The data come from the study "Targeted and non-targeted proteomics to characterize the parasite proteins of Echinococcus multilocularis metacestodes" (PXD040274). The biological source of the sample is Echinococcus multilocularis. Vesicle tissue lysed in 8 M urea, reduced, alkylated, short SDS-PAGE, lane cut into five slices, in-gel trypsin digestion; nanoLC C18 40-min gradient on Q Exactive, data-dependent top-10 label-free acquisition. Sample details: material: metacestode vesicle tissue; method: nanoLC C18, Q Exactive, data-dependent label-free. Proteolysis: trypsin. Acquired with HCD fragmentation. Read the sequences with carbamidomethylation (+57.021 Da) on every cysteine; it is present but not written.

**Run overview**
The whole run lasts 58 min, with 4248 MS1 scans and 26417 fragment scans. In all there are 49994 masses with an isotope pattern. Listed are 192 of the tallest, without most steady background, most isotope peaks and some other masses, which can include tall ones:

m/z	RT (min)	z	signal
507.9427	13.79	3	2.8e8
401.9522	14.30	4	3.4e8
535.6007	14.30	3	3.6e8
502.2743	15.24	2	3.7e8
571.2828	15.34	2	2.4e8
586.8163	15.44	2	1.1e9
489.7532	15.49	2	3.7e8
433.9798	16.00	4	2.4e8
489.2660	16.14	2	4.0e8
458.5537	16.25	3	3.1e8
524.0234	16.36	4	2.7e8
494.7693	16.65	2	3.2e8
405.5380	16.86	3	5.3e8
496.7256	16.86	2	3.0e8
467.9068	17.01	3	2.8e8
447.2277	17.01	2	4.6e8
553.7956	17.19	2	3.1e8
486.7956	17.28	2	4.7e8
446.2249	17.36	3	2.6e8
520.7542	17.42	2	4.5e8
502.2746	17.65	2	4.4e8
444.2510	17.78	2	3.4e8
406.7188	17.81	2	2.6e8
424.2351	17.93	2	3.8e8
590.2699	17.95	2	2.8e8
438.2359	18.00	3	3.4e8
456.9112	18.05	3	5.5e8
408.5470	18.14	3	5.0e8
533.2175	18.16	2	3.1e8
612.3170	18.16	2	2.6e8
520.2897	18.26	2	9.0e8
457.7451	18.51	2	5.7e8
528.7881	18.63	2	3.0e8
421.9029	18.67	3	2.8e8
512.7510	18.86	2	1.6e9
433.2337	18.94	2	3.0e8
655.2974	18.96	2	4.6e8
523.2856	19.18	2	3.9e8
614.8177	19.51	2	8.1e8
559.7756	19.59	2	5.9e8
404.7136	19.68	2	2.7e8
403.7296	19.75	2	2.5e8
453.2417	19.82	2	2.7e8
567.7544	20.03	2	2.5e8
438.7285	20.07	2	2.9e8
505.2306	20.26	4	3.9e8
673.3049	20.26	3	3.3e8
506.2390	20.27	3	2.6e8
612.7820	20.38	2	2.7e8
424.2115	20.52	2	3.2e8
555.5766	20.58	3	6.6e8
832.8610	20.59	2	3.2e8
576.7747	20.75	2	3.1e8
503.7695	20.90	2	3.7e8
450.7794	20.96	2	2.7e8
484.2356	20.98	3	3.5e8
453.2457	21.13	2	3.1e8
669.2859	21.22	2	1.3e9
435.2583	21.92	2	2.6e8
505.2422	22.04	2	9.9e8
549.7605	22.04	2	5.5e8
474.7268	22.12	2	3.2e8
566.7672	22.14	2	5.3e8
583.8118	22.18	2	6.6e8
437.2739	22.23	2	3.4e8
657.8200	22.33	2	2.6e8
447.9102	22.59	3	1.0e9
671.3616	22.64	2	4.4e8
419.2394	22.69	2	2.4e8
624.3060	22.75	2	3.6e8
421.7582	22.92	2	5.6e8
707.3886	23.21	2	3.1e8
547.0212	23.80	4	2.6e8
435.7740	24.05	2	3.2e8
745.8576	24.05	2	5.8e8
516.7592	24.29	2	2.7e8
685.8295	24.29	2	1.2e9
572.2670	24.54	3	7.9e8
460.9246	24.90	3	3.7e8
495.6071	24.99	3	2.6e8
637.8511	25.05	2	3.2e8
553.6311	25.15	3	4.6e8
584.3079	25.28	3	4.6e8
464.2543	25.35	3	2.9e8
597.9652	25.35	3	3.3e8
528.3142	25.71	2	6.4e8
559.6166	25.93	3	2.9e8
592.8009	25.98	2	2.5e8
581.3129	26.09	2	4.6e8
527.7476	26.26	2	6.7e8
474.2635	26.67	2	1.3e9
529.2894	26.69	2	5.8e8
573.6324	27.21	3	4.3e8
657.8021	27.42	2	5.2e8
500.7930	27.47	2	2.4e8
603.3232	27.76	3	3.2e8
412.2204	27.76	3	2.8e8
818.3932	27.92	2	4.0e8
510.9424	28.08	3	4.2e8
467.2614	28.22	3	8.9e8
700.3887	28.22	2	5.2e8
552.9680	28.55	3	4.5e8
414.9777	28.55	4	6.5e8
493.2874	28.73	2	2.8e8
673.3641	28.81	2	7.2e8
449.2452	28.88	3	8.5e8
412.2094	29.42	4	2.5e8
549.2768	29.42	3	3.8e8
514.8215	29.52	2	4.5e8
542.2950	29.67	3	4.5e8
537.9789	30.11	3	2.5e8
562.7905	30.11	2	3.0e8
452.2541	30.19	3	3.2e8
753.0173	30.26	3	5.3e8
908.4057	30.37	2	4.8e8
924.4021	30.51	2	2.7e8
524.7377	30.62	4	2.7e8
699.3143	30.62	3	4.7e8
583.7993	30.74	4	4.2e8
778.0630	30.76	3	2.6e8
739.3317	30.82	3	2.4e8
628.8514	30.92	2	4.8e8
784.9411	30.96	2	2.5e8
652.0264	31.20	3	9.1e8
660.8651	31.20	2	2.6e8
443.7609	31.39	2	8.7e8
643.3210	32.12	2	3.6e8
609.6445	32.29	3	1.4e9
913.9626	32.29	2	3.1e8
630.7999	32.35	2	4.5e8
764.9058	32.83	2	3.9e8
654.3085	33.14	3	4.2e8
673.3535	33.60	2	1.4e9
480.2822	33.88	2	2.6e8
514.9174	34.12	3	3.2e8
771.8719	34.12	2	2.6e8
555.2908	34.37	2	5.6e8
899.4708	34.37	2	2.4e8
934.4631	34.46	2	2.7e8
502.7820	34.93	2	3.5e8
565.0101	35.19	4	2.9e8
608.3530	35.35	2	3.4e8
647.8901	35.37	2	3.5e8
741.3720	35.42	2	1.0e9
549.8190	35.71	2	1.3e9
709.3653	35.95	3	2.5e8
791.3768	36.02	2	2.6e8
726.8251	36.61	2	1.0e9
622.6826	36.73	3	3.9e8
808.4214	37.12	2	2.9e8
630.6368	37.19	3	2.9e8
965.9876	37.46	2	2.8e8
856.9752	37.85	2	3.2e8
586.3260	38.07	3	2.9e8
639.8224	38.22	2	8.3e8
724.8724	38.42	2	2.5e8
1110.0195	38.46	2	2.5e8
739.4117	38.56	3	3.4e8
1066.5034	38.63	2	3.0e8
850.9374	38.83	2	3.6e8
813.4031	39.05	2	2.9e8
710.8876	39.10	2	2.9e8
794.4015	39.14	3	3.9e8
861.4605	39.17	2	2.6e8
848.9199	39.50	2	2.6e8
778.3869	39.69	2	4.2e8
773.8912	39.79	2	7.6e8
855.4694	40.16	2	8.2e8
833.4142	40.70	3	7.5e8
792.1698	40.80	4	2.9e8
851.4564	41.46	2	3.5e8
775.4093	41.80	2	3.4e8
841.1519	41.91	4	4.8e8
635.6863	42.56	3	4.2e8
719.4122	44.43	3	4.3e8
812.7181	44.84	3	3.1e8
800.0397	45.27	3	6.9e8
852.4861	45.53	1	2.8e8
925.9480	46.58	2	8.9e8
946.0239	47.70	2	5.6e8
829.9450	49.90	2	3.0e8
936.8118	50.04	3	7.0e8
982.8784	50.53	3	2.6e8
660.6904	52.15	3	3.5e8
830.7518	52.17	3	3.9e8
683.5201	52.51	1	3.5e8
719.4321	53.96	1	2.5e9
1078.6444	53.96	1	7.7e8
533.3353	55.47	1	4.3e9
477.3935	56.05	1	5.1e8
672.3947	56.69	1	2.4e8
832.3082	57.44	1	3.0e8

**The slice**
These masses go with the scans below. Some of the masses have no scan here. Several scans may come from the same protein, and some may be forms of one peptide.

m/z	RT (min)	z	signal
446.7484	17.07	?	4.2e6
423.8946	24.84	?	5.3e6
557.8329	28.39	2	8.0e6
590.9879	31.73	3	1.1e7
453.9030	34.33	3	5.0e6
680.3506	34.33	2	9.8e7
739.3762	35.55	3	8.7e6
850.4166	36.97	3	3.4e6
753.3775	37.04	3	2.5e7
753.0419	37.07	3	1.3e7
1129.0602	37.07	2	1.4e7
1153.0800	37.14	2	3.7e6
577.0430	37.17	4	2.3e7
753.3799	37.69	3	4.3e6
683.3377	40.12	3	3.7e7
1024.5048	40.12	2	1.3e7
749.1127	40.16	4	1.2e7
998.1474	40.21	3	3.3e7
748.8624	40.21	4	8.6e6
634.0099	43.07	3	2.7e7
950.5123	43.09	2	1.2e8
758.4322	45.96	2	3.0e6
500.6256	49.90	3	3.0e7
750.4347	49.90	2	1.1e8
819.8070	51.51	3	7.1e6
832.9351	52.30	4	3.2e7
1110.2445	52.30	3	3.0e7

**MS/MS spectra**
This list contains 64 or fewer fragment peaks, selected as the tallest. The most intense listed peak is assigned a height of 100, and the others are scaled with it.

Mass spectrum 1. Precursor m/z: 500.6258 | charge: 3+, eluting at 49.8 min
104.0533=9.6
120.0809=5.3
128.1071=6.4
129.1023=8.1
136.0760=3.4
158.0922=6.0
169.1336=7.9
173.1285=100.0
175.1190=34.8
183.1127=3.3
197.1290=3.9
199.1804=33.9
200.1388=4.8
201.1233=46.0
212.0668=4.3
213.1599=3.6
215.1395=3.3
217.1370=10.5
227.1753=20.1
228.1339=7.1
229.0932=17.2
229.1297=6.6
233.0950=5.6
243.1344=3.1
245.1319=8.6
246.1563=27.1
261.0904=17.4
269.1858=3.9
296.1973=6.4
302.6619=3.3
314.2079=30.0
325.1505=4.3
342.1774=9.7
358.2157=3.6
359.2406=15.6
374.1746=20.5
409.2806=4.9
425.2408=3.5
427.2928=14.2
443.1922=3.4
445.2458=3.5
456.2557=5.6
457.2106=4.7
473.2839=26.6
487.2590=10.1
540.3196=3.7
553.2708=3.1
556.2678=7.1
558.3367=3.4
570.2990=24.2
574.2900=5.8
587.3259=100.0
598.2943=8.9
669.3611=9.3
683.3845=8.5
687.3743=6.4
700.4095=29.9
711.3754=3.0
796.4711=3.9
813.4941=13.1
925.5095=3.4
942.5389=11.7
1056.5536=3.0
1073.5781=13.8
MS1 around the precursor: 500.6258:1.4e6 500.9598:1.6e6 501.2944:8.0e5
Marked peaks: 175.1190: y1 +R, 246.1563: y2 +A, 359.2406: y3 +I, 473.2839: y4 +N, 587.3259: y5 +N, 700.4095: y6 +I, 813.4941: y7 +L, 942.5389: y8 +E, 1073.5781: y9 +M, 201.1233: b2 +TV, 314.2079: b3 +I, 427.2928: b4 +I, 558.3367: b5 +M, 687.3743: b6 +E, 158.0922: y1-NH3, 229.1297: y2-NH3, 456.2557: y4-NH3, 570.2990: y5-NH3, 683.3845: y6-NH3, 796.4711: y7-NH3, 925.5095: y8-NH3, 1056.5536: y9-NH3, 183.1127: b2-H2O, 296.1973: b3-H2O, 409.2806: b4-H2O, 540.3196: b5-H2O, 669.3611: b6-H2O, 173.1285: a2, 199.1804: II-CO internal, 200.1388: IN-CO internal, 213.1599: VI internal, 215.1395: EL-CO internal, 217.1370: IM-CO internal, 227.1753: II internal, 228.1339: IN internal, 229.0932: NN internal, 233.0950: ME-CO internal, 243.1344: EL internal, 245.1319: IM internal, 261.0904: ME internal, 342.1774: INN internal, 358.2157: IIM internal, 374.1746: IME internal, 487.2590: IIME internal, 104.0533: imm. M
Plausible peptides: {"TVIIMELINNIAR": 0.99}
Protein: ATP synthase subunit beta (EmuJ_000752000, A0A068YCF1)

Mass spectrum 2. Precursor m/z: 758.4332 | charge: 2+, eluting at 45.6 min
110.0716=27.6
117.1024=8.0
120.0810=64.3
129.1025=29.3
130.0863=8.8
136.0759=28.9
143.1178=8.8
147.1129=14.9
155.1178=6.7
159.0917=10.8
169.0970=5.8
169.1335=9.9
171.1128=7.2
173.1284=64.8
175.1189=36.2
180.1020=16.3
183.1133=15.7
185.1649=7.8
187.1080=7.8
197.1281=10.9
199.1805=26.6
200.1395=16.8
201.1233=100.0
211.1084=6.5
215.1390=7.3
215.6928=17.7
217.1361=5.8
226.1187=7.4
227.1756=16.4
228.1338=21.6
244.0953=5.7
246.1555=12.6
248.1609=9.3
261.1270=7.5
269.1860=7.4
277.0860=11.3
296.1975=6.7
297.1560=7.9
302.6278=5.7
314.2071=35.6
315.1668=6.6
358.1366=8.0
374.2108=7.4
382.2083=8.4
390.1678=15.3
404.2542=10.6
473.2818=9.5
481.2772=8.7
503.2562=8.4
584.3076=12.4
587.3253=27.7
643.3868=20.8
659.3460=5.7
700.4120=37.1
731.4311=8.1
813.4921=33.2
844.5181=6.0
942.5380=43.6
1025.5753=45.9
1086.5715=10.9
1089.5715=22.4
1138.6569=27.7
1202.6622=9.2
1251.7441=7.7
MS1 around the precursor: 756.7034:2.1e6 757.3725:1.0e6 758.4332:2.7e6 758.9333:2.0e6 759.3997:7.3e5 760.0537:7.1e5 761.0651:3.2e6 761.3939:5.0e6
Against scan 1, this peptide measures about 16.00 Da heavier. The peaks in common include that scan's b3, y1, y2, y4, y5, y6, y7 and y8. Moved by the same mass: that scan's y9 to 1089.5715.
Marked peaks: 175.1189: y1 +R, 246.1555: y2 +A, 473.2818: y4 +NI, 587.3253: y5 +N, 700.4120: y6 +I, 813.4921: y7 +L, 942.5380: y8 +E, 1089.5715: y9 +M[+15.9949], 1202.6622: y10 +I, 201.1233: b2 +TV, 314.2071: b3 +I, 1138.6569: y10-CH4SO, 1251.7441: y11-CH4SO, 183.1133: b2-H2O, 296.1975: b3-H2O, 1025.5753: b9-H2O, 173.1284: a2, 199.1805: II-CO internal, 200.1395: IN-CO internal, 227.1756: II internal, 228.1338: IN internal, 261.1270: IM[+15.9949] internal, 277.0860: M[+15.9949]E internal, 374.2108: IIM[+15.9949] internal, 390.1678: IM[+15.9949]E internal, 503.2562: IIM[+15.9949]E internal
Plausible peptides: {"TVIIM[+15.9949]ELINNIAR": 0.99}
Protein: ATP synthase subunit beta (EmuJ_000752000, A0A068YCF1)

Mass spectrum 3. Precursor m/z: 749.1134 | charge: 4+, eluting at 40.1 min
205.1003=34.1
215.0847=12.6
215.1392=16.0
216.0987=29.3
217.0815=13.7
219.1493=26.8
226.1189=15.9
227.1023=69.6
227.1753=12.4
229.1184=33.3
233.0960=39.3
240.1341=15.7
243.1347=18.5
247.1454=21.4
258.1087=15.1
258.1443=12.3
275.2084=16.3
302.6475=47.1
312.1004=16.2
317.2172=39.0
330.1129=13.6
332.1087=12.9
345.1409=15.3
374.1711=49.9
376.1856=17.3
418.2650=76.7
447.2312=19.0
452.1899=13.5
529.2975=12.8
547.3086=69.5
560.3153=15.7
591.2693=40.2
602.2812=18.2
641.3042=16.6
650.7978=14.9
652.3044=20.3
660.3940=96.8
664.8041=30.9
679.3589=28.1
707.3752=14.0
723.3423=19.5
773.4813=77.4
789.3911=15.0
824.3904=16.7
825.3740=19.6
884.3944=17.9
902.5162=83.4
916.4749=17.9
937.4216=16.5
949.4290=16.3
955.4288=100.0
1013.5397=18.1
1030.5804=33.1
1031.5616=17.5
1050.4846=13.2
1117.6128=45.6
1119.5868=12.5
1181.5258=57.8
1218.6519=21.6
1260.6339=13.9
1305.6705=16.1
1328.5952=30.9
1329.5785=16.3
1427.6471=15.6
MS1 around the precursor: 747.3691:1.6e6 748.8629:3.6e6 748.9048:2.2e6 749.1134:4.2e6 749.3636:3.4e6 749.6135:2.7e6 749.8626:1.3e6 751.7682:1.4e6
Marked peaks: 317.2172: y3 +GIK, 418.2650: y4 +T, 547.3086: y5 +E, 660.3940: y6 +L, 773.4813: y7 +I, 902.5162: y8 +E, 1030.5804: y9 +Q, 1117.6128: y10 +S, 1218.6519: y11 +T, 1305.6705: y12 +S, 233.0960: b2 +MT, 641.3042: b6, 884.3944: b8 +QD, 955.4288: b9 +A, 1181.5258: b11 +PE, 591.2693: b11^2, 1328.5952: b12 +F, 664.8041: b12^2, 1427.6471: b13 +V, 529.2975: y5-H2O, 1013.5397: y9-NH3, 215.0847: b2-H2O, 376.1856: b7-H2O^2, 937.4216: b9-H2O, 205.1003: a2, 215.1392: EI-CO internal, 216.0987: SQ internal, 219.1493: FV-CO internal, 227.1023: PE internal, 227.1753: IL internal, 229.1184: VE internal, 243.1347: EI internal, 247.1454: FV internal, 258.1087: QE internal, 345.1409: SQE internal, 374.1711: PEF internal, 452.1899: HQDA internal, 602.2812: PEFVE internal
Plausible peptides: {"MTASIHQDAPEFVEMSTSQEILETGIK as its M+1 isotope": 0.99}
Protein: ATP synthase subunit beta (EmuJ_000752000, A0A068YCF1)

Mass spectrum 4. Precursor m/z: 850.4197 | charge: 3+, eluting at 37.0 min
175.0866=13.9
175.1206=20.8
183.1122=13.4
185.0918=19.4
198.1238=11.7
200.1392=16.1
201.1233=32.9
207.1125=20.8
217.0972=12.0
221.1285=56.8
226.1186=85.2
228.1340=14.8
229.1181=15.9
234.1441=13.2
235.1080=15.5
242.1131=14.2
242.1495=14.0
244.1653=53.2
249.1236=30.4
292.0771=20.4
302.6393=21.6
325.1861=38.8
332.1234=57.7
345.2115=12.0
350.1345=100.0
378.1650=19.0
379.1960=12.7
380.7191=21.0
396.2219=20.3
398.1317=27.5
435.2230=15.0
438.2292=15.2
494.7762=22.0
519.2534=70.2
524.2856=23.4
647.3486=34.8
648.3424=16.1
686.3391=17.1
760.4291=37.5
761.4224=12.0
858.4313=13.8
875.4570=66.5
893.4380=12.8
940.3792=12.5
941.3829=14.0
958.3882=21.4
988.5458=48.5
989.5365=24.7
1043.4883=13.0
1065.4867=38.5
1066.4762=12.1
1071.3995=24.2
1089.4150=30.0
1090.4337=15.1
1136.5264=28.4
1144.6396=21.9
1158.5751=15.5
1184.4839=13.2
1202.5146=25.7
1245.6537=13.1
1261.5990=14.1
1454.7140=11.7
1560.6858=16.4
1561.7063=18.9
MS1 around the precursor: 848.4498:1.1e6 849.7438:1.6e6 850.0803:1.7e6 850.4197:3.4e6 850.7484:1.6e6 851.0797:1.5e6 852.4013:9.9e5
Marked peaks: 234.1441: y2 +SK, 519.2534: y5 +GNN, 647.3486: y6 +K, 760.4291: y7 +L, 380.7191: y7^2, 875.4570: y8 +D, 438.2292: y8^2, 988.5458: y9 +I, 494.7762: y9^2, 1144.6396: y11 +GV, 958.3882: b8, 1089.4150: b9 +M, 1202.5146: b10 +I, 1560.6858: b14, 858.4313: y8-NH3, 398.1317: b4-H2O, 940.3792: b8-H2O, 1071.3995: b9-H2O, 1184.4839: b10-H2O, 941.3829: b8-H2O 13C
Plausible peptides: {"EGNDLYHEMITTGVIDLKGNNSK as its M+1 isotope": 0.90}
Protein: ATP synthase subunit beta (EmuJ_000752000, A0A068YCF1)

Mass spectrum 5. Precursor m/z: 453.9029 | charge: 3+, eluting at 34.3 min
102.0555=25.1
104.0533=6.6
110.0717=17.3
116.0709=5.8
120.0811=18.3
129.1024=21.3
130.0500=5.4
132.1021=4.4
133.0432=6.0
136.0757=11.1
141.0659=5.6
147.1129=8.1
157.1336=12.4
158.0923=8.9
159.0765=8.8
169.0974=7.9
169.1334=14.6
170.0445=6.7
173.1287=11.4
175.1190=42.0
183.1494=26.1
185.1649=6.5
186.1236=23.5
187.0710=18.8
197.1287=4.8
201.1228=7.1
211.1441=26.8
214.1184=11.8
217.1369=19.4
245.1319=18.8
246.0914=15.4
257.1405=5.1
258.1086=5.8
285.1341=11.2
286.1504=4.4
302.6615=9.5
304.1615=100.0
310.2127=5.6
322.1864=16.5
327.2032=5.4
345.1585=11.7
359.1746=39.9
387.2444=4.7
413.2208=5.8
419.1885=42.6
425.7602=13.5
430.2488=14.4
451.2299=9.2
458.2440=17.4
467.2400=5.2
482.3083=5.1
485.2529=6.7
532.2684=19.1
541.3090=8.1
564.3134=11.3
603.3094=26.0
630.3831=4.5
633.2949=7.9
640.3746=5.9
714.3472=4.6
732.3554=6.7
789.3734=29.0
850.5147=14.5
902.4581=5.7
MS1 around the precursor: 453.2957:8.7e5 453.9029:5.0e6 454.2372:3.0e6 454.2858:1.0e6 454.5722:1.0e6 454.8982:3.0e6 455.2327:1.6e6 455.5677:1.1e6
Marked peaks: 175.1190: y1 +R, 304.1615: y2 +E, 419.1885: y3 +D, 532.2684: y4 +I, 603.3094: y5 +A, 732.3554: y6 +E, 789.3734: y7 +G, 902.4581: y8 +I, 245.1319: b2 +IM, 359.1746: b3 +N, 458.2440: b4 +V, 158.0923: y1-NH3, 286.1504: y2-H2O, 714.3472: y6-H2O, 217.1369: a2, 430.2488: a4, 159.0765: GE-CO internal, 186.1236: NV-CO internal, 187.0710: GE internal, 214.1184: NV internal, 246.0914: MN internal, 258.1086: GEA internal, 327.2032: NVI internal, 345.1585: MNV internal, 102.0555: imm. E, 104.0533: imm. M
Plausible peptides: {"IMNVIGEAIDER": 0.99}
Protein: ATP synthase subunit beta (EmuJ_000752000, A0A068YCF1)

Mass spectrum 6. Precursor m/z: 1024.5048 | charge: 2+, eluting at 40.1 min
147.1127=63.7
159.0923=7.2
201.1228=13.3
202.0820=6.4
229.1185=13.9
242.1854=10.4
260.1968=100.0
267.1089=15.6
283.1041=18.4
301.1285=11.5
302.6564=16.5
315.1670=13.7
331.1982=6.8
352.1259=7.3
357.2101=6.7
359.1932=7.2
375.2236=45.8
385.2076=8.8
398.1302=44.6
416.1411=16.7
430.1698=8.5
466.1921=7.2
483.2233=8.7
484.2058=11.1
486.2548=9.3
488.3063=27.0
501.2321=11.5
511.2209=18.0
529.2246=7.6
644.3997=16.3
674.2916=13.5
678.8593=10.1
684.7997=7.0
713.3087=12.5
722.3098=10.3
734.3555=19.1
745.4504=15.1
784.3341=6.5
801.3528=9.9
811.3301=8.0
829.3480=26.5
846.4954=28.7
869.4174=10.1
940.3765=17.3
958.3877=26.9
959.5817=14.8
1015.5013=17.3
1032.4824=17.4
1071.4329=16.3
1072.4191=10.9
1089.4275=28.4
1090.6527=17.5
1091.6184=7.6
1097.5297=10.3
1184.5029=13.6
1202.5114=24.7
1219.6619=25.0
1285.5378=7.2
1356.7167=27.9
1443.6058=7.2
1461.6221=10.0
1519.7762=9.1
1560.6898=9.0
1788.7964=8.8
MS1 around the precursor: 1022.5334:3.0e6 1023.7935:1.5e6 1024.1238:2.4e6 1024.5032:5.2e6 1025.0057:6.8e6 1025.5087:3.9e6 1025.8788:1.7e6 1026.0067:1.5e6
Marked peaks: 147.1127: y1 +K, 260.1968: y2 +L, 375.2236: y3 +D, 488.3063: y4 +I, 644.3997: y6 +GV, 745.4504: y7 +T, 846.4954: y8 +T, 959.5817: y9 +I, 1219.6619: y11 +EM, 1356.7167: y12 +H, 678.8593: y12^2, 1519.7762: y13 +Y, 416.1411: b4, 529.2246: b5 +L, 829.3480: b7 +YH, 958.3877: b8 +E, 1089.4275: b9 +M, 1202.5114: b10 +I, 1461.6221: b13 +TTG, 1560.6898: b14 +V, 1788.7964: b16 +ID, 242.1854: y2-H2O, 357.2101: y3-H2O, 283.1041: b3-H2O, 398.1302: b4-H2O, 511.2209: b5-H2O, 811.3301: b7-H2O, 940.3765: b8-H2O, 1184.5029: b10-H2O, 1285.5378: b11-H2O, 1443.6058: b13-H2O, 722.3098: b13-H2O^2, 501.2321: a5, 801.3528: a7, 1015.5013: p-H2O^2, 201.1228: DL-CO internal, 229.1185: DL internal, 267.1089: HE internal, 301.1285: YH internal, 359.1932: TTGV internal, 385.2076: GVID internal, 430.1698: YHE internal
Plausible peptides: {"EGNDLYHEMITTGVIDLK": 0.99}
Protein: ATP synthase subunit beta (EmuJ_000752000, A0A068YCF1)

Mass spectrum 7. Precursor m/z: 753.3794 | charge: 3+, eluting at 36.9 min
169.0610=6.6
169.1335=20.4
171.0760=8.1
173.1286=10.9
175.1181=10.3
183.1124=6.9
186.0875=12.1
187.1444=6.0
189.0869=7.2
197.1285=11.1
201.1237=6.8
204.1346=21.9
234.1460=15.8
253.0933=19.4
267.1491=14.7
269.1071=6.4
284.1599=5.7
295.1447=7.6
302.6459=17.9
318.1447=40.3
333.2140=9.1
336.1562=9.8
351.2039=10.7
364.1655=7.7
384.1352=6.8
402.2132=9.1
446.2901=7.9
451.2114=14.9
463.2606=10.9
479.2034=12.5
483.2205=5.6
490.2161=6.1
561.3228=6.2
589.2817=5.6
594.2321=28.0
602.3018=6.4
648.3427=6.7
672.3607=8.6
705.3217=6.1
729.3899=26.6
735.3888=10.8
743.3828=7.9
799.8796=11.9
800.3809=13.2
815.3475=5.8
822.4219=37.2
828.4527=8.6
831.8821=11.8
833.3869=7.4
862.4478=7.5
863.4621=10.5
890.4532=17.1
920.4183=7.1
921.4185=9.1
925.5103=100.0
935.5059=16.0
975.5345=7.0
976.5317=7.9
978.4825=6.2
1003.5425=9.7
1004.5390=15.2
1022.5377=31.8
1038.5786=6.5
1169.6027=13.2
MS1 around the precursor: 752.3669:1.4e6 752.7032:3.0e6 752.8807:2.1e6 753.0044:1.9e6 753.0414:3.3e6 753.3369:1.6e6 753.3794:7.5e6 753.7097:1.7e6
Marked peaks: 175.1181: y1 +R, 672.3607: y6, 729.3899: y7 +G, 828.4527: y8 +V, 925.5103: y9 +P, 463.2606: y9^2, 1038.5786: y10 +I, 186.0875: b2 +GQ, 561.3228: y11-H2O^2, 169.0610: b2-NH3, 351.2039: PVGP internal
Plausible peptides: {"GQECVDTGASITIPVGPETLGR as its M+1 isotope": 0.90}
Protein: ATP synthase subunit beta (EmuJ_000752000, A0A068YCF1)

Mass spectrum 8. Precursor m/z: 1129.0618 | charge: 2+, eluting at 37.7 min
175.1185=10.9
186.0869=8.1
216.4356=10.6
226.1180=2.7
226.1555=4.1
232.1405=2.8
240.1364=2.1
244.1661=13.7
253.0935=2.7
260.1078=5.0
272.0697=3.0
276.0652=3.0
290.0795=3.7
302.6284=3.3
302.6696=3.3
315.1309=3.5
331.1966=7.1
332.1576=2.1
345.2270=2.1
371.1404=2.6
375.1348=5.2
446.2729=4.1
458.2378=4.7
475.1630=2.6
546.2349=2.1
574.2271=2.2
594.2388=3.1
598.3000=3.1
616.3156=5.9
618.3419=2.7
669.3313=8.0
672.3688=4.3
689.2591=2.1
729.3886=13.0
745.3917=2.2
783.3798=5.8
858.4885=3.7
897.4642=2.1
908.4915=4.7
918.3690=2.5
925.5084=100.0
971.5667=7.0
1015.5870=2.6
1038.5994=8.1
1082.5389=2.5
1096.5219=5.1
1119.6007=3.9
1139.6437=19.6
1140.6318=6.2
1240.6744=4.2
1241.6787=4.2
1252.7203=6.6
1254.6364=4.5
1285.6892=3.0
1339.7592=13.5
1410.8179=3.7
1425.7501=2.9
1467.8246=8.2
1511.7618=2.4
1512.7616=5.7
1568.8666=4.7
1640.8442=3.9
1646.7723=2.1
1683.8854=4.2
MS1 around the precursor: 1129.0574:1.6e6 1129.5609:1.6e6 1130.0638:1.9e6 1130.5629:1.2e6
Marked peaks: 175.1185: y1 +R, 232.1405: y2 +G, 345.2270: y3 +L, 446.2729: y4 +T, 672.3688: y6 +PE, 729.3886: y7 +G, 925.5084: y9 +PV, 1038.5994: y10 +I, 1139.6437: y11 +T, 1252.7203: y12 +I, 1339.7592: y13 +S, 1410.8179: y14 +A, 1467.8246: y15 +G, 1568.8666: y16 +T, 1683.8854: y17 +D, 186.0869: b2 +GQ, 315.1309: b3 +E, 475.1630: b4 +C, 574.2271: b5 +V, 689.2591: b6 +D, 918.3690: b9 +TGA, 908.4915: y9-NH3, 618.3419: y12-NH3^2, 546.2349: a5, 260.1078: CV internal, 272.0697: EC-H2O internal, 290.0795: EC internal, 375.1348: CVD internal
Plausible peptides: {"GQECVDTGASITIPVGPETLGR": 0.99}
Protein: ATP synthase subunit beta (EmuJ_000752000, A0A068YCF1)

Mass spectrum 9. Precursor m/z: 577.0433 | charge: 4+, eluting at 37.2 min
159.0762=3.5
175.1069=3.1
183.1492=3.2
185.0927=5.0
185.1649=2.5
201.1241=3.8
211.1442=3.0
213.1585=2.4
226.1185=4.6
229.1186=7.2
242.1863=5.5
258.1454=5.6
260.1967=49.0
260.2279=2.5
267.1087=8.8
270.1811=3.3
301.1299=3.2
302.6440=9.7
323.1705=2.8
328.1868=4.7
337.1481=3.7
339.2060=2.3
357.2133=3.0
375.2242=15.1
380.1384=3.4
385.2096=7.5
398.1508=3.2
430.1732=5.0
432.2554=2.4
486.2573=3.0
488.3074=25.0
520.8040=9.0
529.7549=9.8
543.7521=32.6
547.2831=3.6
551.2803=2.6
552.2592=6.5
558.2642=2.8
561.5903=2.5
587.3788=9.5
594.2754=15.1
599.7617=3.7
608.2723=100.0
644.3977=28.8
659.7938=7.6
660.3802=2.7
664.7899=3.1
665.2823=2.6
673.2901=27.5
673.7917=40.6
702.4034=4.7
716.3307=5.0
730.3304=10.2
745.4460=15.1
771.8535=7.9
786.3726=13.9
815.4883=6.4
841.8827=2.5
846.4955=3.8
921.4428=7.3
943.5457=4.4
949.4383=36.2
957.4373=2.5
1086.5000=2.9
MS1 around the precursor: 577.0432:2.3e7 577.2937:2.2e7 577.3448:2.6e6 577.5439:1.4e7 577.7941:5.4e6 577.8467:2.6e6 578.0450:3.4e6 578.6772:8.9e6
Relative to scan 6, the neutral mass is about 257.15 Da heavier. Shared peaks include scan 6's y2, y3, y4, y6, y7 and y8. Moved by the same mass: that scan's b4 to 673.2901 (b6 here), b5 to 786.3726 (b7 here), b7 to 1086.5000 (b9 here).
Marked peaks: 260.1967: y2 +LK, 375.2242: y3 +D, 488.3074: y4 +I, 587.3788: y5 +V, 644.3977: y6 +G, 745.4460: y7 +T, 846.4955: y8 +T, 558.2642: b5, 673.2901: b6 +D, 337.1481: b6^2, 786.3726: b7 +L, 949.4383: b8 +Y, 1086.5000: b9 +H, 543.7521: b9^2, 608.2723: b10^2 +E, 673.7917: b11^2 +M, 730.3304: b12^2 +I, 242.1863: y2-H2O, 357.2133: y3-H2O, 599.7617: b10-NH3^2, 664.7899: b11-H2O^2, 665.2823: b11-NH3^2, 771.8535: b13-H2O^2, 921.4428: a8, 159.0762: TG internal, 185.1649: VI-CO internal, 201.1241: DL-CO internal, 213.1585: VI internal, 229.1186: DL internal, 258.1454: TGV internal, 267.1087: HE internal, 270.1811: GVI internal, 301.1299: YH internal, 328.1868: VID internal, 380.1384: HEM-H2O internal, 385.2096: GVID internal, 398.1508: HEM internal, 430.1732: YHE internal
Plausible peptides: {"TREGNDLYHEMITTGVIDLK": 0.99}
Protein: ATP synthase subunit beta (EmuJ_000752000, A0A068YCF1)

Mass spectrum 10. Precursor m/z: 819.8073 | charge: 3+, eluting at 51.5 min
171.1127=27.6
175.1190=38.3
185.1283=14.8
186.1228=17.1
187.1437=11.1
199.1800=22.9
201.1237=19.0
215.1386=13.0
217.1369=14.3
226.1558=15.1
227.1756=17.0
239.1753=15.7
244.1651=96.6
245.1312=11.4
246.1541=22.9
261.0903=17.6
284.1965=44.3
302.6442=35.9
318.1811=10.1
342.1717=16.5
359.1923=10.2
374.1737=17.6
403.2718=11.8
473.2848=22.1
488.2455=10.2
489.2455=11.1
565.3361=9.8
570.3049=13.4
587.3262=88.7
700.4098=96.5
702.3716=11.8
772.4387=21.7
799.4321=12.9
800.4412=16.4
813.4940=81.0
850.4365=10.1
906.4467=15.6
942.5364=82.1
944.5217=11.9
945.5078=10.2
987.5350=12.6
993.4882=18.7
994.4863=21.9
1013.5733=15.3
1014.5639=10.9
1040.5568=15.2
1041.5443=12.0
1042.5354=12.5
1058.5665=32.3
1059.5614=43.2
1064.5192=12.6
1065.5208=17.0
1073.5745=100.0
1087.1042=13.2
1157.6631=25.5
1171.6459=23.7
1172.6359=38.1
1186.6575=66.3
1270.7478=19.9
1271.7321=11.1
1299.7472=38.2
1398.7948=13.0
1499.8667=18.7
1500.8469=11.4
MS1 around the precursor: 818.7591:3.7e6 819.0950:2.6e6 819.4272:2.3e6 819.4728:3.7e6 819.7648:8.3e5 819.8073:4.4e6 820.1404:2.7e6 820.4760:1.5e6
Marked peaks: 175.1190: y1 +R, 246.1541: y2 +A, 473.2848: y4 +NI, 587.3262: y5 +N, 700.4098: y6 +I, 813.4940: y7 +L, 942.5364: y8 +E, 1073.5745: y9 +M, 1186.6575: y10 +I, 1299.7472: y11 +I, 1398.7948: y12 +V, 1499.8667: y13 +T, 1013.5733: y20^2, 1087.1042: y21^2 +F, 171.1127: b2 +IG, 284.1965: b3 +L, 772.4387: b9, 1157.6631: b13, 1270.7478: b14 +I, 570.3049: y5-NH3, 185.1283: IA internal, 186.1228: GK internal, 199.1800: II-CO internal, 201.1237: TV internal, 217.1369: IM-CO internal, 227.1756: II internal, 245.1312: IM internal, 261.0903: ME internal, 318.1811: GLF internal, 374.1737: IME internal
Plausible peptides: {"IGLFGGAGVGKTVIIMELINNIAR as its M+1 isotope": 0.99}
Protein: ATP synthase subunit beta (EmuJ_000752000, A0A068YCF1)

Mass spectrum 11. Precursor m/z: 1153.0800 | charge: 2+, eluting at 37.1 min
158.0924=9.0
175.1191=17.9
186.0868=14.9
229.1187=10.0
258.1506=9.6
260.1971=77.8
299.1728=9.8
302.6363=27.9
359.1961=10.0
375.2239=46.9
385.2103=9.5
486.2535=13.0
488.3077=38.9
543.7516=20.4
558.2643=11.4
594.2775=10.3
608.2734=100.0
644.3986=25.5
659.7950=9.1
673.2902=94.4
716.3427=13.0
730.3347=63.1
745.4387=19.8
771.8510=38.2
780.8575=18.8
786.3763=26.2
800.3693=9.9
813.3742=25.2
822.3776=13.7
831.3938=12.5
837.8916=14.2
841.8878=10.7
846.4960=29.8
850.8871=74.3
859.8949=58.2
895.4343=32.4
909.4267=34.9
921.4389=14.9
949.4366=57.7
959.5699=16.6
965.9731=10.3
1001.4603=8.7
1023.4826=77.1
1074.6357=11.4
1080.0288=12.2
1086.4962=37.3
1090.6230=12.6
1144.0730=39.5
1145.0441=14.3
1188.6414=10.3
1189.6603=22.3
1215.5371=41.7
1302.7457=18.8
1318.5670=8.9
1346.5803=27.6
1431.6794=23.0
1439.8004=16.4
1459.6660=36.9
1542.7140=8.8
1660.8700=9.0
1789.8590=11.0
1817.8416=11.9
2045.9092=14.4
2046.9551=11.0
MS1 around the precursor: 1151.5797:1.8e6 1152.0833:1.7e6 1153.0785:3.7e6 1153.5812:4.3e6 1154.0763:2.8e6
The same neutral mass as scan 9, in a different charge state and at about the same time. The peaks in common include that scan's b10^2, b12^2, y2, y3, y4, y6, y7 and y8.
Marked peaks: 260.1971: y2 +LK, 375.2239: y3 +D, 488.3077: y4 +I, 644.3986: y6 +GV, 745.4387: y7 +T, 846.4960: y8 +T, 959.5699: y9 +I, 1090.6230: y10 +M, 558.2643: b5, 673.2902: b6 +D, 786.3763: b7 +L, 949.4366: b8 +Y, 1086.4962: b9 +H, 1215.5371: b10 +E, 608.2734: b10^2, 1346.5803: b11 +M, 1459.6660: b12 +I, 730.3347: b12^2, 780.8575: b13^2 +T, 859.8949: b15^2 +TG, 1817.8416: b16 +V, 909.4267: b16^2, 965.9731: b17^2 +I, 1023.4826: b18^2 +D, 1080.0288: b19^2 +L, 1542.7140: b13-H2O, 771.8510: b13-H2O^2, 822.3776: b14-H2O^2, 850.8871: b15-H2O^2, 921.4389: a8, 1789.8590: a16, 1144.0730: p-H2O^2, 229.1187: DL internal, 385.2103: GVID internal
Plausible peptides: {"TREGNDLYHEMITTGVIDLK": 0.99}
Protein: ATP synthase subunit beta (EmuJ_000752000, A0A068YCF1)

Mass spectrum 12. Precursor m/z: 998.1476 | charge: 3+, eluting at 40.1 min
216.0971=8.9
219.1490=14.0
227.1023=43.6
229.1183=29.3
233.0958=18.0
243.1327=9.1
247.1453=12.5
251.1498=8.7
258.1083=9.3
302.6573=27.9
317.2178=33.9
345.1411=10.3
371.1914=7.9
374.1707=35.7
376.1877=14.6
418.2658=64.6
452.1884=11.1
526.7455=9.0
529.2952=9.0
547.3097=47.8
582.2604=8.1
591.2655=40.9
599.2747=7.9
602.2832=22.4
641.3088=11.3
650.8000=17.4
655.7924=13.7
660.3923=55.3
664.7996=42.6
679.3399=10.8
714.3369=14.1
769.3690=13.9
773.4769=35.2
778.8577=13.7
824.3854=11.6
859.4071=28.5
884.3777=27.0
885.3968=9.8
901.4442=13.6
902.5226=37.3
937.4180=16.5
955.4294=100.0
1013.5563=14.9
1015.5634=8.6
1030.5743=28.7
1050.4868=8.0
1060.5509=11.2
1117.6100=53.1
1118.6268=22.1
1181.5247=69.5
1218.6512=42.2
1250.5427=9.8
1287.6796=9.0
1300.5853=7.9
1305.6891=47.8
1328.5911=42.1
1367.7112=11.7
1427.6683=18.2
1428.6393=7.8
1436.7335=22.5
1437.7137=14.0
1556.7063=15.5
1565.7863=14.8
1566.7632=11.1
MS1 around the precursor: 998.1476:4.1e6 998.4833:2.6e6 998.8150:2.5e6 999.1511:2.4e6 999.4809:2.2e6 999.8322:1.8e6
Marked peaks: 317.2178: y3 +GIK, 418.2658: y4 +T, 547.3097: y5 +E, 660.3923: y6 +L, 773.4769: y7 +I, 902.5226: y8 +E, 1030.5743: y9 +Q, 1117.6100: y10 +S, 1218.6512: y11 +T, 1305.6891: y12 +S, 1436.7335: y13 +M, 1565.7863: y14 +E, 233.0958: b2 +MT, 641.3088: b6, 769.3690: b7 +Q, 955.4294: b9 +DA, 526.7455: b10^2 +P, 1181.5247: b11 +E, 591.2655: b11^2, 1328.5911: b12 +F, 664.7996: b12^2, 1427.6683: b13 +V, 714.3369: b13^2, 1556.7063: b14 +E, 778.8577: b14^2, 529.2952: y5-H2O, 1013.5563: y9-NH3, 1287.6796: y12-H2O, 937.4180: b9-H2O, 582.2604: b11-H2O^2, 655.7924: b12-H2O^2, 216.0971: SQ internal, 219.1490: FV-CO internal, 227.1023: PE internal, 229.1183: VE internal, 243.1327: EI internal, 247.1453: FV internal, 251.1498: IH internal, 258.1083: QE internal, 345.1411: SQE internal, 371.1914: QEI internal, 374.1707: PEF internal, 376.1877: EFV internal, 452.1884: HQDA internal, 602.2832: PEFVE internal
Plausible peptides: {"MTASIHQDAPEFVEMSTSQEILETGIK": 0.99}
Protein: ATP synthase subunit beta (EmuJ_000752000, A0A068YCF1)

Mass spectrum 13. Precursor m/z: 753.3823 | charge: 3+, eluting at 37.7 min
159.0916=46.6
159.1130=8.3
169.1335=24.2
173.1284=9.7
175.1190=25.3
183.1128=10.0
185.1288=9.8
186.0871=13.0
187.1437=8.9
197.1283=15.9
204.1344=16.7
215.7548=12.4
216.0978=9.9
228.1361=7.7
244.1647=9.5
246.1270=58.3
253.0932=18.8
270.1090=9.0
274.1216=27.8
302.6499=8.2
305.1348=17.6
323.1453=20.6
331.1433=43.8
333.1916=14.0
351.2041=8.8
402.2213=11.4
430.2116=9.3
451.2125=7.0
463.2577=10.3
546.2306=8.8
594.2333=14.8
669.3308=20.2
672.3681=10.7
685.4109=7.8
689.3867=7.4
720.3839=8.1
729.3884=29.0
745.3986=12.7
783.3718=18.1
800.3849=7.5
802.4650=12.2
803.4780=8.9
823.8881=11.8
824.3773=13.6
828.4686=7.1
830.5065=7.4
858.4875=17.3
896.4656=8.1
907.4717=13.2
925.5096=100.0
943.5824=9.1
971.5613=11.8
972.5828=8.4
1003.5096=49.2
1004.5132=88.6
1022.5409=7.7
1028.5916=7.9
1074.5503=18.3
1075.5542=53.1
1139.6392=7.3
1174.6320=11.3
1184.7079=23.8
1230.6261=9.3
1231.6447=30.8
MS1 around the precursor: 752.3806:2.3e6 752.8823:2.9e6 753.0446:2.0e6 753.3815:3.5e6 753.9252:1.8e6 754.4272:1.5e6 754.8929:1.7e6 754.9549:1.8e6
Marked peaks: 175.1190: y1 +R, 672.3681: y6, 729.3884: y7 +G, 925.5096: y9 +PV, 463.2577: y9^2, 1139.6392: y11 +TI, 186.0871: b2 +GQ
Plausible peptides: {"GQECVDTGASITIPVGPETLGR as its M+1 isotope": 0.90}
Protein: ATP synthase subunit beta (EmuJ_000752000, A0A068YCF1)

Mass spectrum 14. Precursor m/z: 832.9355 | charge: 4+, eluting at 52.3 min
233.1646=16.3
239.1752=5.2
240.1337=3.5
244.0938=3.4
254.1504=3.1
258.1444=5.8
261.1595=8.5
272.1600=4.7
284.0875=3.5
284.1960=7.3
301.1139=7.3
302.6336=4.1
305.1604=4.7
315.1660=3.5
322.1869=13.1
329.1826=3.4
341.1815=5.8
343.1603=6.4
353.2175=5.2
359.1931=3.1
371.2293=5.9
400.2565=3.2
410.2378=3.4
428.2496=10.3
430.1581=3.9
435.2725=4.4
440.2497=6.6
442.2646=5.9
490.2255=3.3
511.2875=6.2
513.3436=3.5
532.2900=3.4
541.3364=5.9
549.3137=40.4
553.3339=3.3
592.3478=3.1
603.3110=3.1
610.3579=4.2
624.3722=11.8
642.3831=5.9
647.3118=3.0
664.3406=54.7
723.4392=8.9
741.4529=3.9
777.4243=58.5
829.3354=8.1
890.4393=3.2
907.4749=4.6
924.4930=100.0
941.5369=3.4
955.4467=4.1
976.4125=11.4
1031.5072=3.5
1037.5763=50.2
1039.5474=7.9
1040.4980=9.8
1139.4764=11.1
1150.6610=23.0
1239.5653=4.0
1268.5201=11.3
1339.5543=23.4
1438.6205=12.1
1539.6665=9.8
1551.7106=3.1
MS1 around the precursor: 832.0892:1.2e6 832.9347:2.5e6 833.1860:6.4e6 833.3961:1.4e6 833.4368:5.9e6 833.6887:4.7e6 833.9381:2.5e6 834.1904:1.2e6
Marked peaks: 322.1869: y2 +FR, 435.2725: y3 +I, 549.3137: y4 +N, 664.3406: y5 +D, 777.4243: y6 +I, 924.4930: y7 +F, 1037.5763: y8 +L, 1150.6610: y9 +L, 1039.5474: y17^2, 284.1960: b3 +VAL, 371.2293: b4 +S, 428.2496: b5 +G, 541.3364: b6 +L, 642.3831: b7 +T, 741.4529: b8 +V, 941.5369: b10 +AE, 890.4393: b16^2, 1040.4980: b19^2 +GQD, 305.1604: y2-NH3, 532.2900: y4-NH3, 647.3118: y5-NH3, 907.4749: y7-NH3, 353.2175: b4-H2O, 410.2378: b5-H2O, 624.3722: b7-H2O, 723.4392: b8-H2O, 1031.5072: b19-H2O^2, 400.2565: a5, 233.1646: LF-CO internal, 240.1337: LSG-H2O internal, 244.0938: DQ internal, 254.1504: ALS-H2O internal, 258.1444: LSG internal, 261.1595: LF internal, 272.1600: ALS internal, 301.1139: GQD internal, 329.1826: ALSG internal, 343.1603: QDV internal, 359.1931: SGLT internal, 430.1581: DQEG internal, 490.2255: FIDN internal
Plausible peptides: {"VALSGLTVAEYFRDQEGQDVLLFIDNIFR": 0.99}
Protein: ATP synthase subunit beta (EmuJ_000752000, A0A068YCF1)

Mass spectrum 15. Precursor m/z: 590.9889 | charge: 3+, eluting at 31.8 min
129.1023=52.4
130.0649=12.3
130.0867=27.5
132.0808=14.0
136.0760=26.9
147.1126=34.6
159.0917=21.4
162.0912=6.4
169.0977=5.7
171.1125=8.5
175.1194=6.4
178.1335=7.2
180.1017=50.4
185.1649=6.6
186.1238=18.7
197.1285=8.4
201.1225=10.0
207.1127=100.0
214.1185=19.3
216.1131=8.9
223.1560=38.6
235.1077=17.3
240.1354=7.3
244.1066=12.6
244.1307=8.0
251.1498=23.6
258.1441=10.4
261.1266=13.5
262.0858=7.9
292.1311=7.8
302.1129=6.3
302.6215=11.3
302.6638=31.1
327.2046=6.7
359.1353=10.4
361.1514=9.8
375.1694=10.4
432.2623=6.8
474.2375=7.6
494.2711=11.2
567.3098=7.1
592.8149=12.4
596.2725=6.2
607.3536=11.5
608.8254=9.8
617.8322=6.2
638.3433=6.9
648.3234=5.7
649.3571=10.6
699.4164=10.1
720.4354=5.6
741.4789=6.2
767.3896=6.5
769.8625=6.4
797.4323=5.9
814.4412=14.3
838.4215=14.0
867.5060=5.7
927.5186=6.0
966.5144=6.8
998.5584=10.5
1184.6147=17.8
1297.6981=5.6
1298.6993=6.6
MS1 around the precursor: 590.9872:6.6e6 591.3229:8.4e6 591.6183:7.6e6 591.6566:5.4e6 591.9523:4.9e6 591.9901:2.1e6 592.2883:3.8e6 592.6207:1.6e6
Marked peaks: 147.1126: y1 +K, 699.4164: y6, 814.4412: y7 +D, 927.5186: y8 +I, 998.5584: y9 +A, 1184.6147: y11 +GE, 592.8149: y11^2, 1297.6981: y12 +I, 649.3571: y12^2, 261.1266: b2 +IM[+15.9949], 375.1694: b3 +N, 474.2375: b4 +V, 129.1023: y1-H2O, 130.0867: y1-NH3, 197.1285: b2-CH4SO, 1298.6993: y12 13C
Plausible peptides: {"IM[+15.9949]NVIGEAIDERGPIK": 0.90}
Protein: ATP synthase subunit beta (EmuJ_000752000, A0A068YCF1)
Likely also present: HISGVILFHETVYQK, charge 3, m/z 590.99; its peaks: 251.1498: b2, 494.2711: b5, 607.3536: b6, 720.4354: b7, 767.3896: y6, 867.5060: b8

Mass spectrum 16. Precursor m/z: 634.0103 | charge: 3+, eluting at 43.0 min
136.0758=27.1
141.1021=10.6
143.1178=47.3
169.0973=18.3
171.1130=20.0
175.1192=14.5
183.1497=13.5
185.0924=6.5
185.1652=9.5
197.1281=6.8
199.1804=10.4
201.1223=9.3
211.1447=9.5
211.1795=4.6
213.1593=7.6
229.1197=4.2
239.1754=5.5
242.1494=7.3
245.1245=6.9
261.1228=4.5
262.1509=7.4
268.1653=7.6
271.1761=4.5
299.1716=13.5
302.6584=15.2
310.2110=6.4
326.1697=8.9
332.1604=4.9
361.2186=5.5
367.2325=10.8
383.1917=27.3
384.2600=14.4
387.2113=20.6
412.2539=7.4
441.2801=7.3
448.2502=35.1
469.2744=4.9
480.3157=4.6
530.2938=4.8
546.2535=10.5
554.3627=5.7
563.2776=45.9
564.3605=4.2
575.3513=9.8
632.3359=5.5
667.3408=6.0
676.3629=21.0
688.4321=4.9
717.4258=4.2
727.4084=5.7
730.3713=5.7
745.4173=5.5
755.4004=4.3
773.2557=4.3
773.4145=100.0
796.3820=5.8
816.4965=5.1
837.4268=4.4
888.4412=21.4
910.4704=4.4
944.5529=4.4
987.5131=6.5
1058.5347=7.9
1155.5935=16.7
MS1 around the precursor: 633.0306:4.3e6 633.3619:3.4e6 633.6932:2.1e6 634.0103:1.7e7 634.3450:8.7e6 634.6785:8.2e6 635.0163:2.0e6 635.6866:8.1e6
Marked peaks: 175.1192: y1 +R, 262.1509: y2 +S, 361.2186: y3 +V, 448.2502: y4 +S, 563.2776: y5 +D, 676.3629: y6 +L, 773.4145: y7 +P, 387.2113: y7^2, 888.4412: y8 +D, 987.5131: y9 +V, 1058.5347: y10 +A, 1155.5935: y11 +P, 171.1130: b2 +GI, 242.1494: b3 +A, 299.1716: b4 +G, 412.2539: b5 +L, 469.2744: b6 +G, 745.4173: b8 +IY, 245.1245: y2-NH3, 546.2535: y5-NH3, 755.4004: y7-H2O, 727.4084: b8-H2O, 143.1178: a2, 271.1761: a4, 384.2600: a5, 441.2801: a6, 717.4258: a8, 141.1021: PA-CO internal, 169.0973: PA internal, 183.1497: PL-CO internal, 201.1223: LD-CO internal, 211.1447: PL internal, 229.1197: LD internal, 261.1228: YP internal, 268.1653: PAV internal, 326.1697: DPL internal, 332.1604: YPA internal, 383.1917: PAVD internal, 136.0758: imm. Y
Plausible peptides: {"GIAGLGIYPAVDPLDSVSR": 0.99}
Protein: ATP synthase subunit beta (EmuJ_000752000, A0A068YCF1)
Likely also present: IVEALIDQAQQLTLVSR, charge 3, m/z 633.03; its peaks: 213.1593: b2, 575.3513: y5, 688.4321: y6, 816.4965: y7, 944.5529: y8

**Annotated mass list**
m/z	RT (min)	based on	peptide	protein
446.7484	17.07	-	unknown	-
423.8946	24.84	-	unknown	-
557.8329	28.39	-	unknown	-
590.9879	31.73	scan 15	IM[+15.9949]NVIGEAIDERGPIK	ATP synthase subunit beta (A0A068YCF1)
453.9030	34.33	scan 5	IMNVIGEAIDER	ATP synthase subunit beta (A0A068YCF1)
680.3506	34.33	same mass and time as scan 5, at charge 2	IMNVIGEAIDER	ATP synthase subunit beta (A0A068YCF1)
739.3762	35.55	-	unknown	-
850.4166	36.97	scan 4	EGNDLYHEMITTGVIDLKGNNSK as its M+1 isotope	ATP synthase subunit beta (A0A068YCF1)
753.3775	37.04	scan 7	GQECVDTGASITIPVGPETLGR as its M+1 isotope	ATP synthase subunit beta (A0A068YCF1)
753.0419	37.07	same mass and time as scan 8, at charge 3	GQECVDTGASITIPVGPETLGR	ATP synthase subunit beta (A0A068YCF1)
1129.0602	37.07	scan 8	GQECVDTGASITIPVGPETLGR	ATP synthase subunit beta (A0A068YCF1)
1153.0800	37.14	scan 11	TREGNDLYHEMITTGVIDLK	ATP synthase subunit beta (A0A068YCF1)
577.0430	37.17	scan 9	TREGNDLYHEMITTGVIDLK	ATP synthase subunit beta (A0A068YCF1)
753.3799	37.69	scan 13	GQECVDTGASITIPVGPETLGR as its M+1 isotope	ATP synthase subunit beta (A0A068YCF1)
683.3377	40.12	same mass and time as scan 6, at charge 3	EGNDLYHEMITTGVIDLK	ATP synthase subunit beta (A0A068YCF1)
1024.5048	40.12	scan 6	EGNDLYHEMITTGVIDLK	ATP synthase subunit beta (A0A068YCF1)
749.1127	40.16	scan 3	MTASIHQDAPEFVEMSTSQEILETGIK as its M+1 isotope	ATP synthase subunit beta (A0A068YCF1)
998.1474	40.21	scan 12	MTASIHQDAPEFVEMSTSQEILETGIK	ATP synthase subunit beta (A0A068YCF1)
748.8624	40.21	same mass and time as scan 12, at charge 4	MTASIHQDAPEFVEMSTSQEILETGIK	ATP synthase subunit beta (A0A068YCF1)
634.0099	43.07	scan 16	GIAGLGIYPAVDPLDSVSR	ATP synthase subunit beta (A0A068YCF1)
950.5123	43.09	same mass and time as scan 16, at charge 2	GIAGLGIYPAVDPLDSVSR	ATP synthase subunit beta (A0A068YCF1)
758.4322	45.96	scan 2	TVIIM[+15.9949]ELINNIAR	ATP synthase subunit beta (A0A068YCF1)
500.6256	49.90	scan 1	TVIIMELINNIAR	ATP synthase subunit beta (A0A068YCF1)
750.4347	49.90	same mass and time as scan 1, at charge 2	TVIIMELINNIAR	ATP synthase subunit beta (A0A068YCF1)
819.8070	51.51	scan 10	IGLFGGAGVGKTVIIMELINNIAR as its M+1 isotope	ATP synthase subunit beta (A0A068YCF1)
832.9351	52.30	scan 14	VALSGLTVAEYFRDQEGQDVLLFIDNIFR	ATP synthase subunit beta (A0A068YCF1)
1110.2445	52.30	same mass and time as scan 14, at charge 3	VALSGLTVAEYFRDQEGQDVLLFIDNIFR	ATP synthase subunit beta (A0A068YCF1)

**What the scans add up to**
- Scans 1, 2, 3, 4, 5, 6, 7, 8, 9, 10, 11, 12, 13, 14, 15 and 16: 11 peptides of ATP synthase subunit beta (EmuJ_000752000, A0A068YCF1). These scans cover residues 114-151, 154-180, 194-217, 232-256, 274-302 and 380-398 of its 524 residues.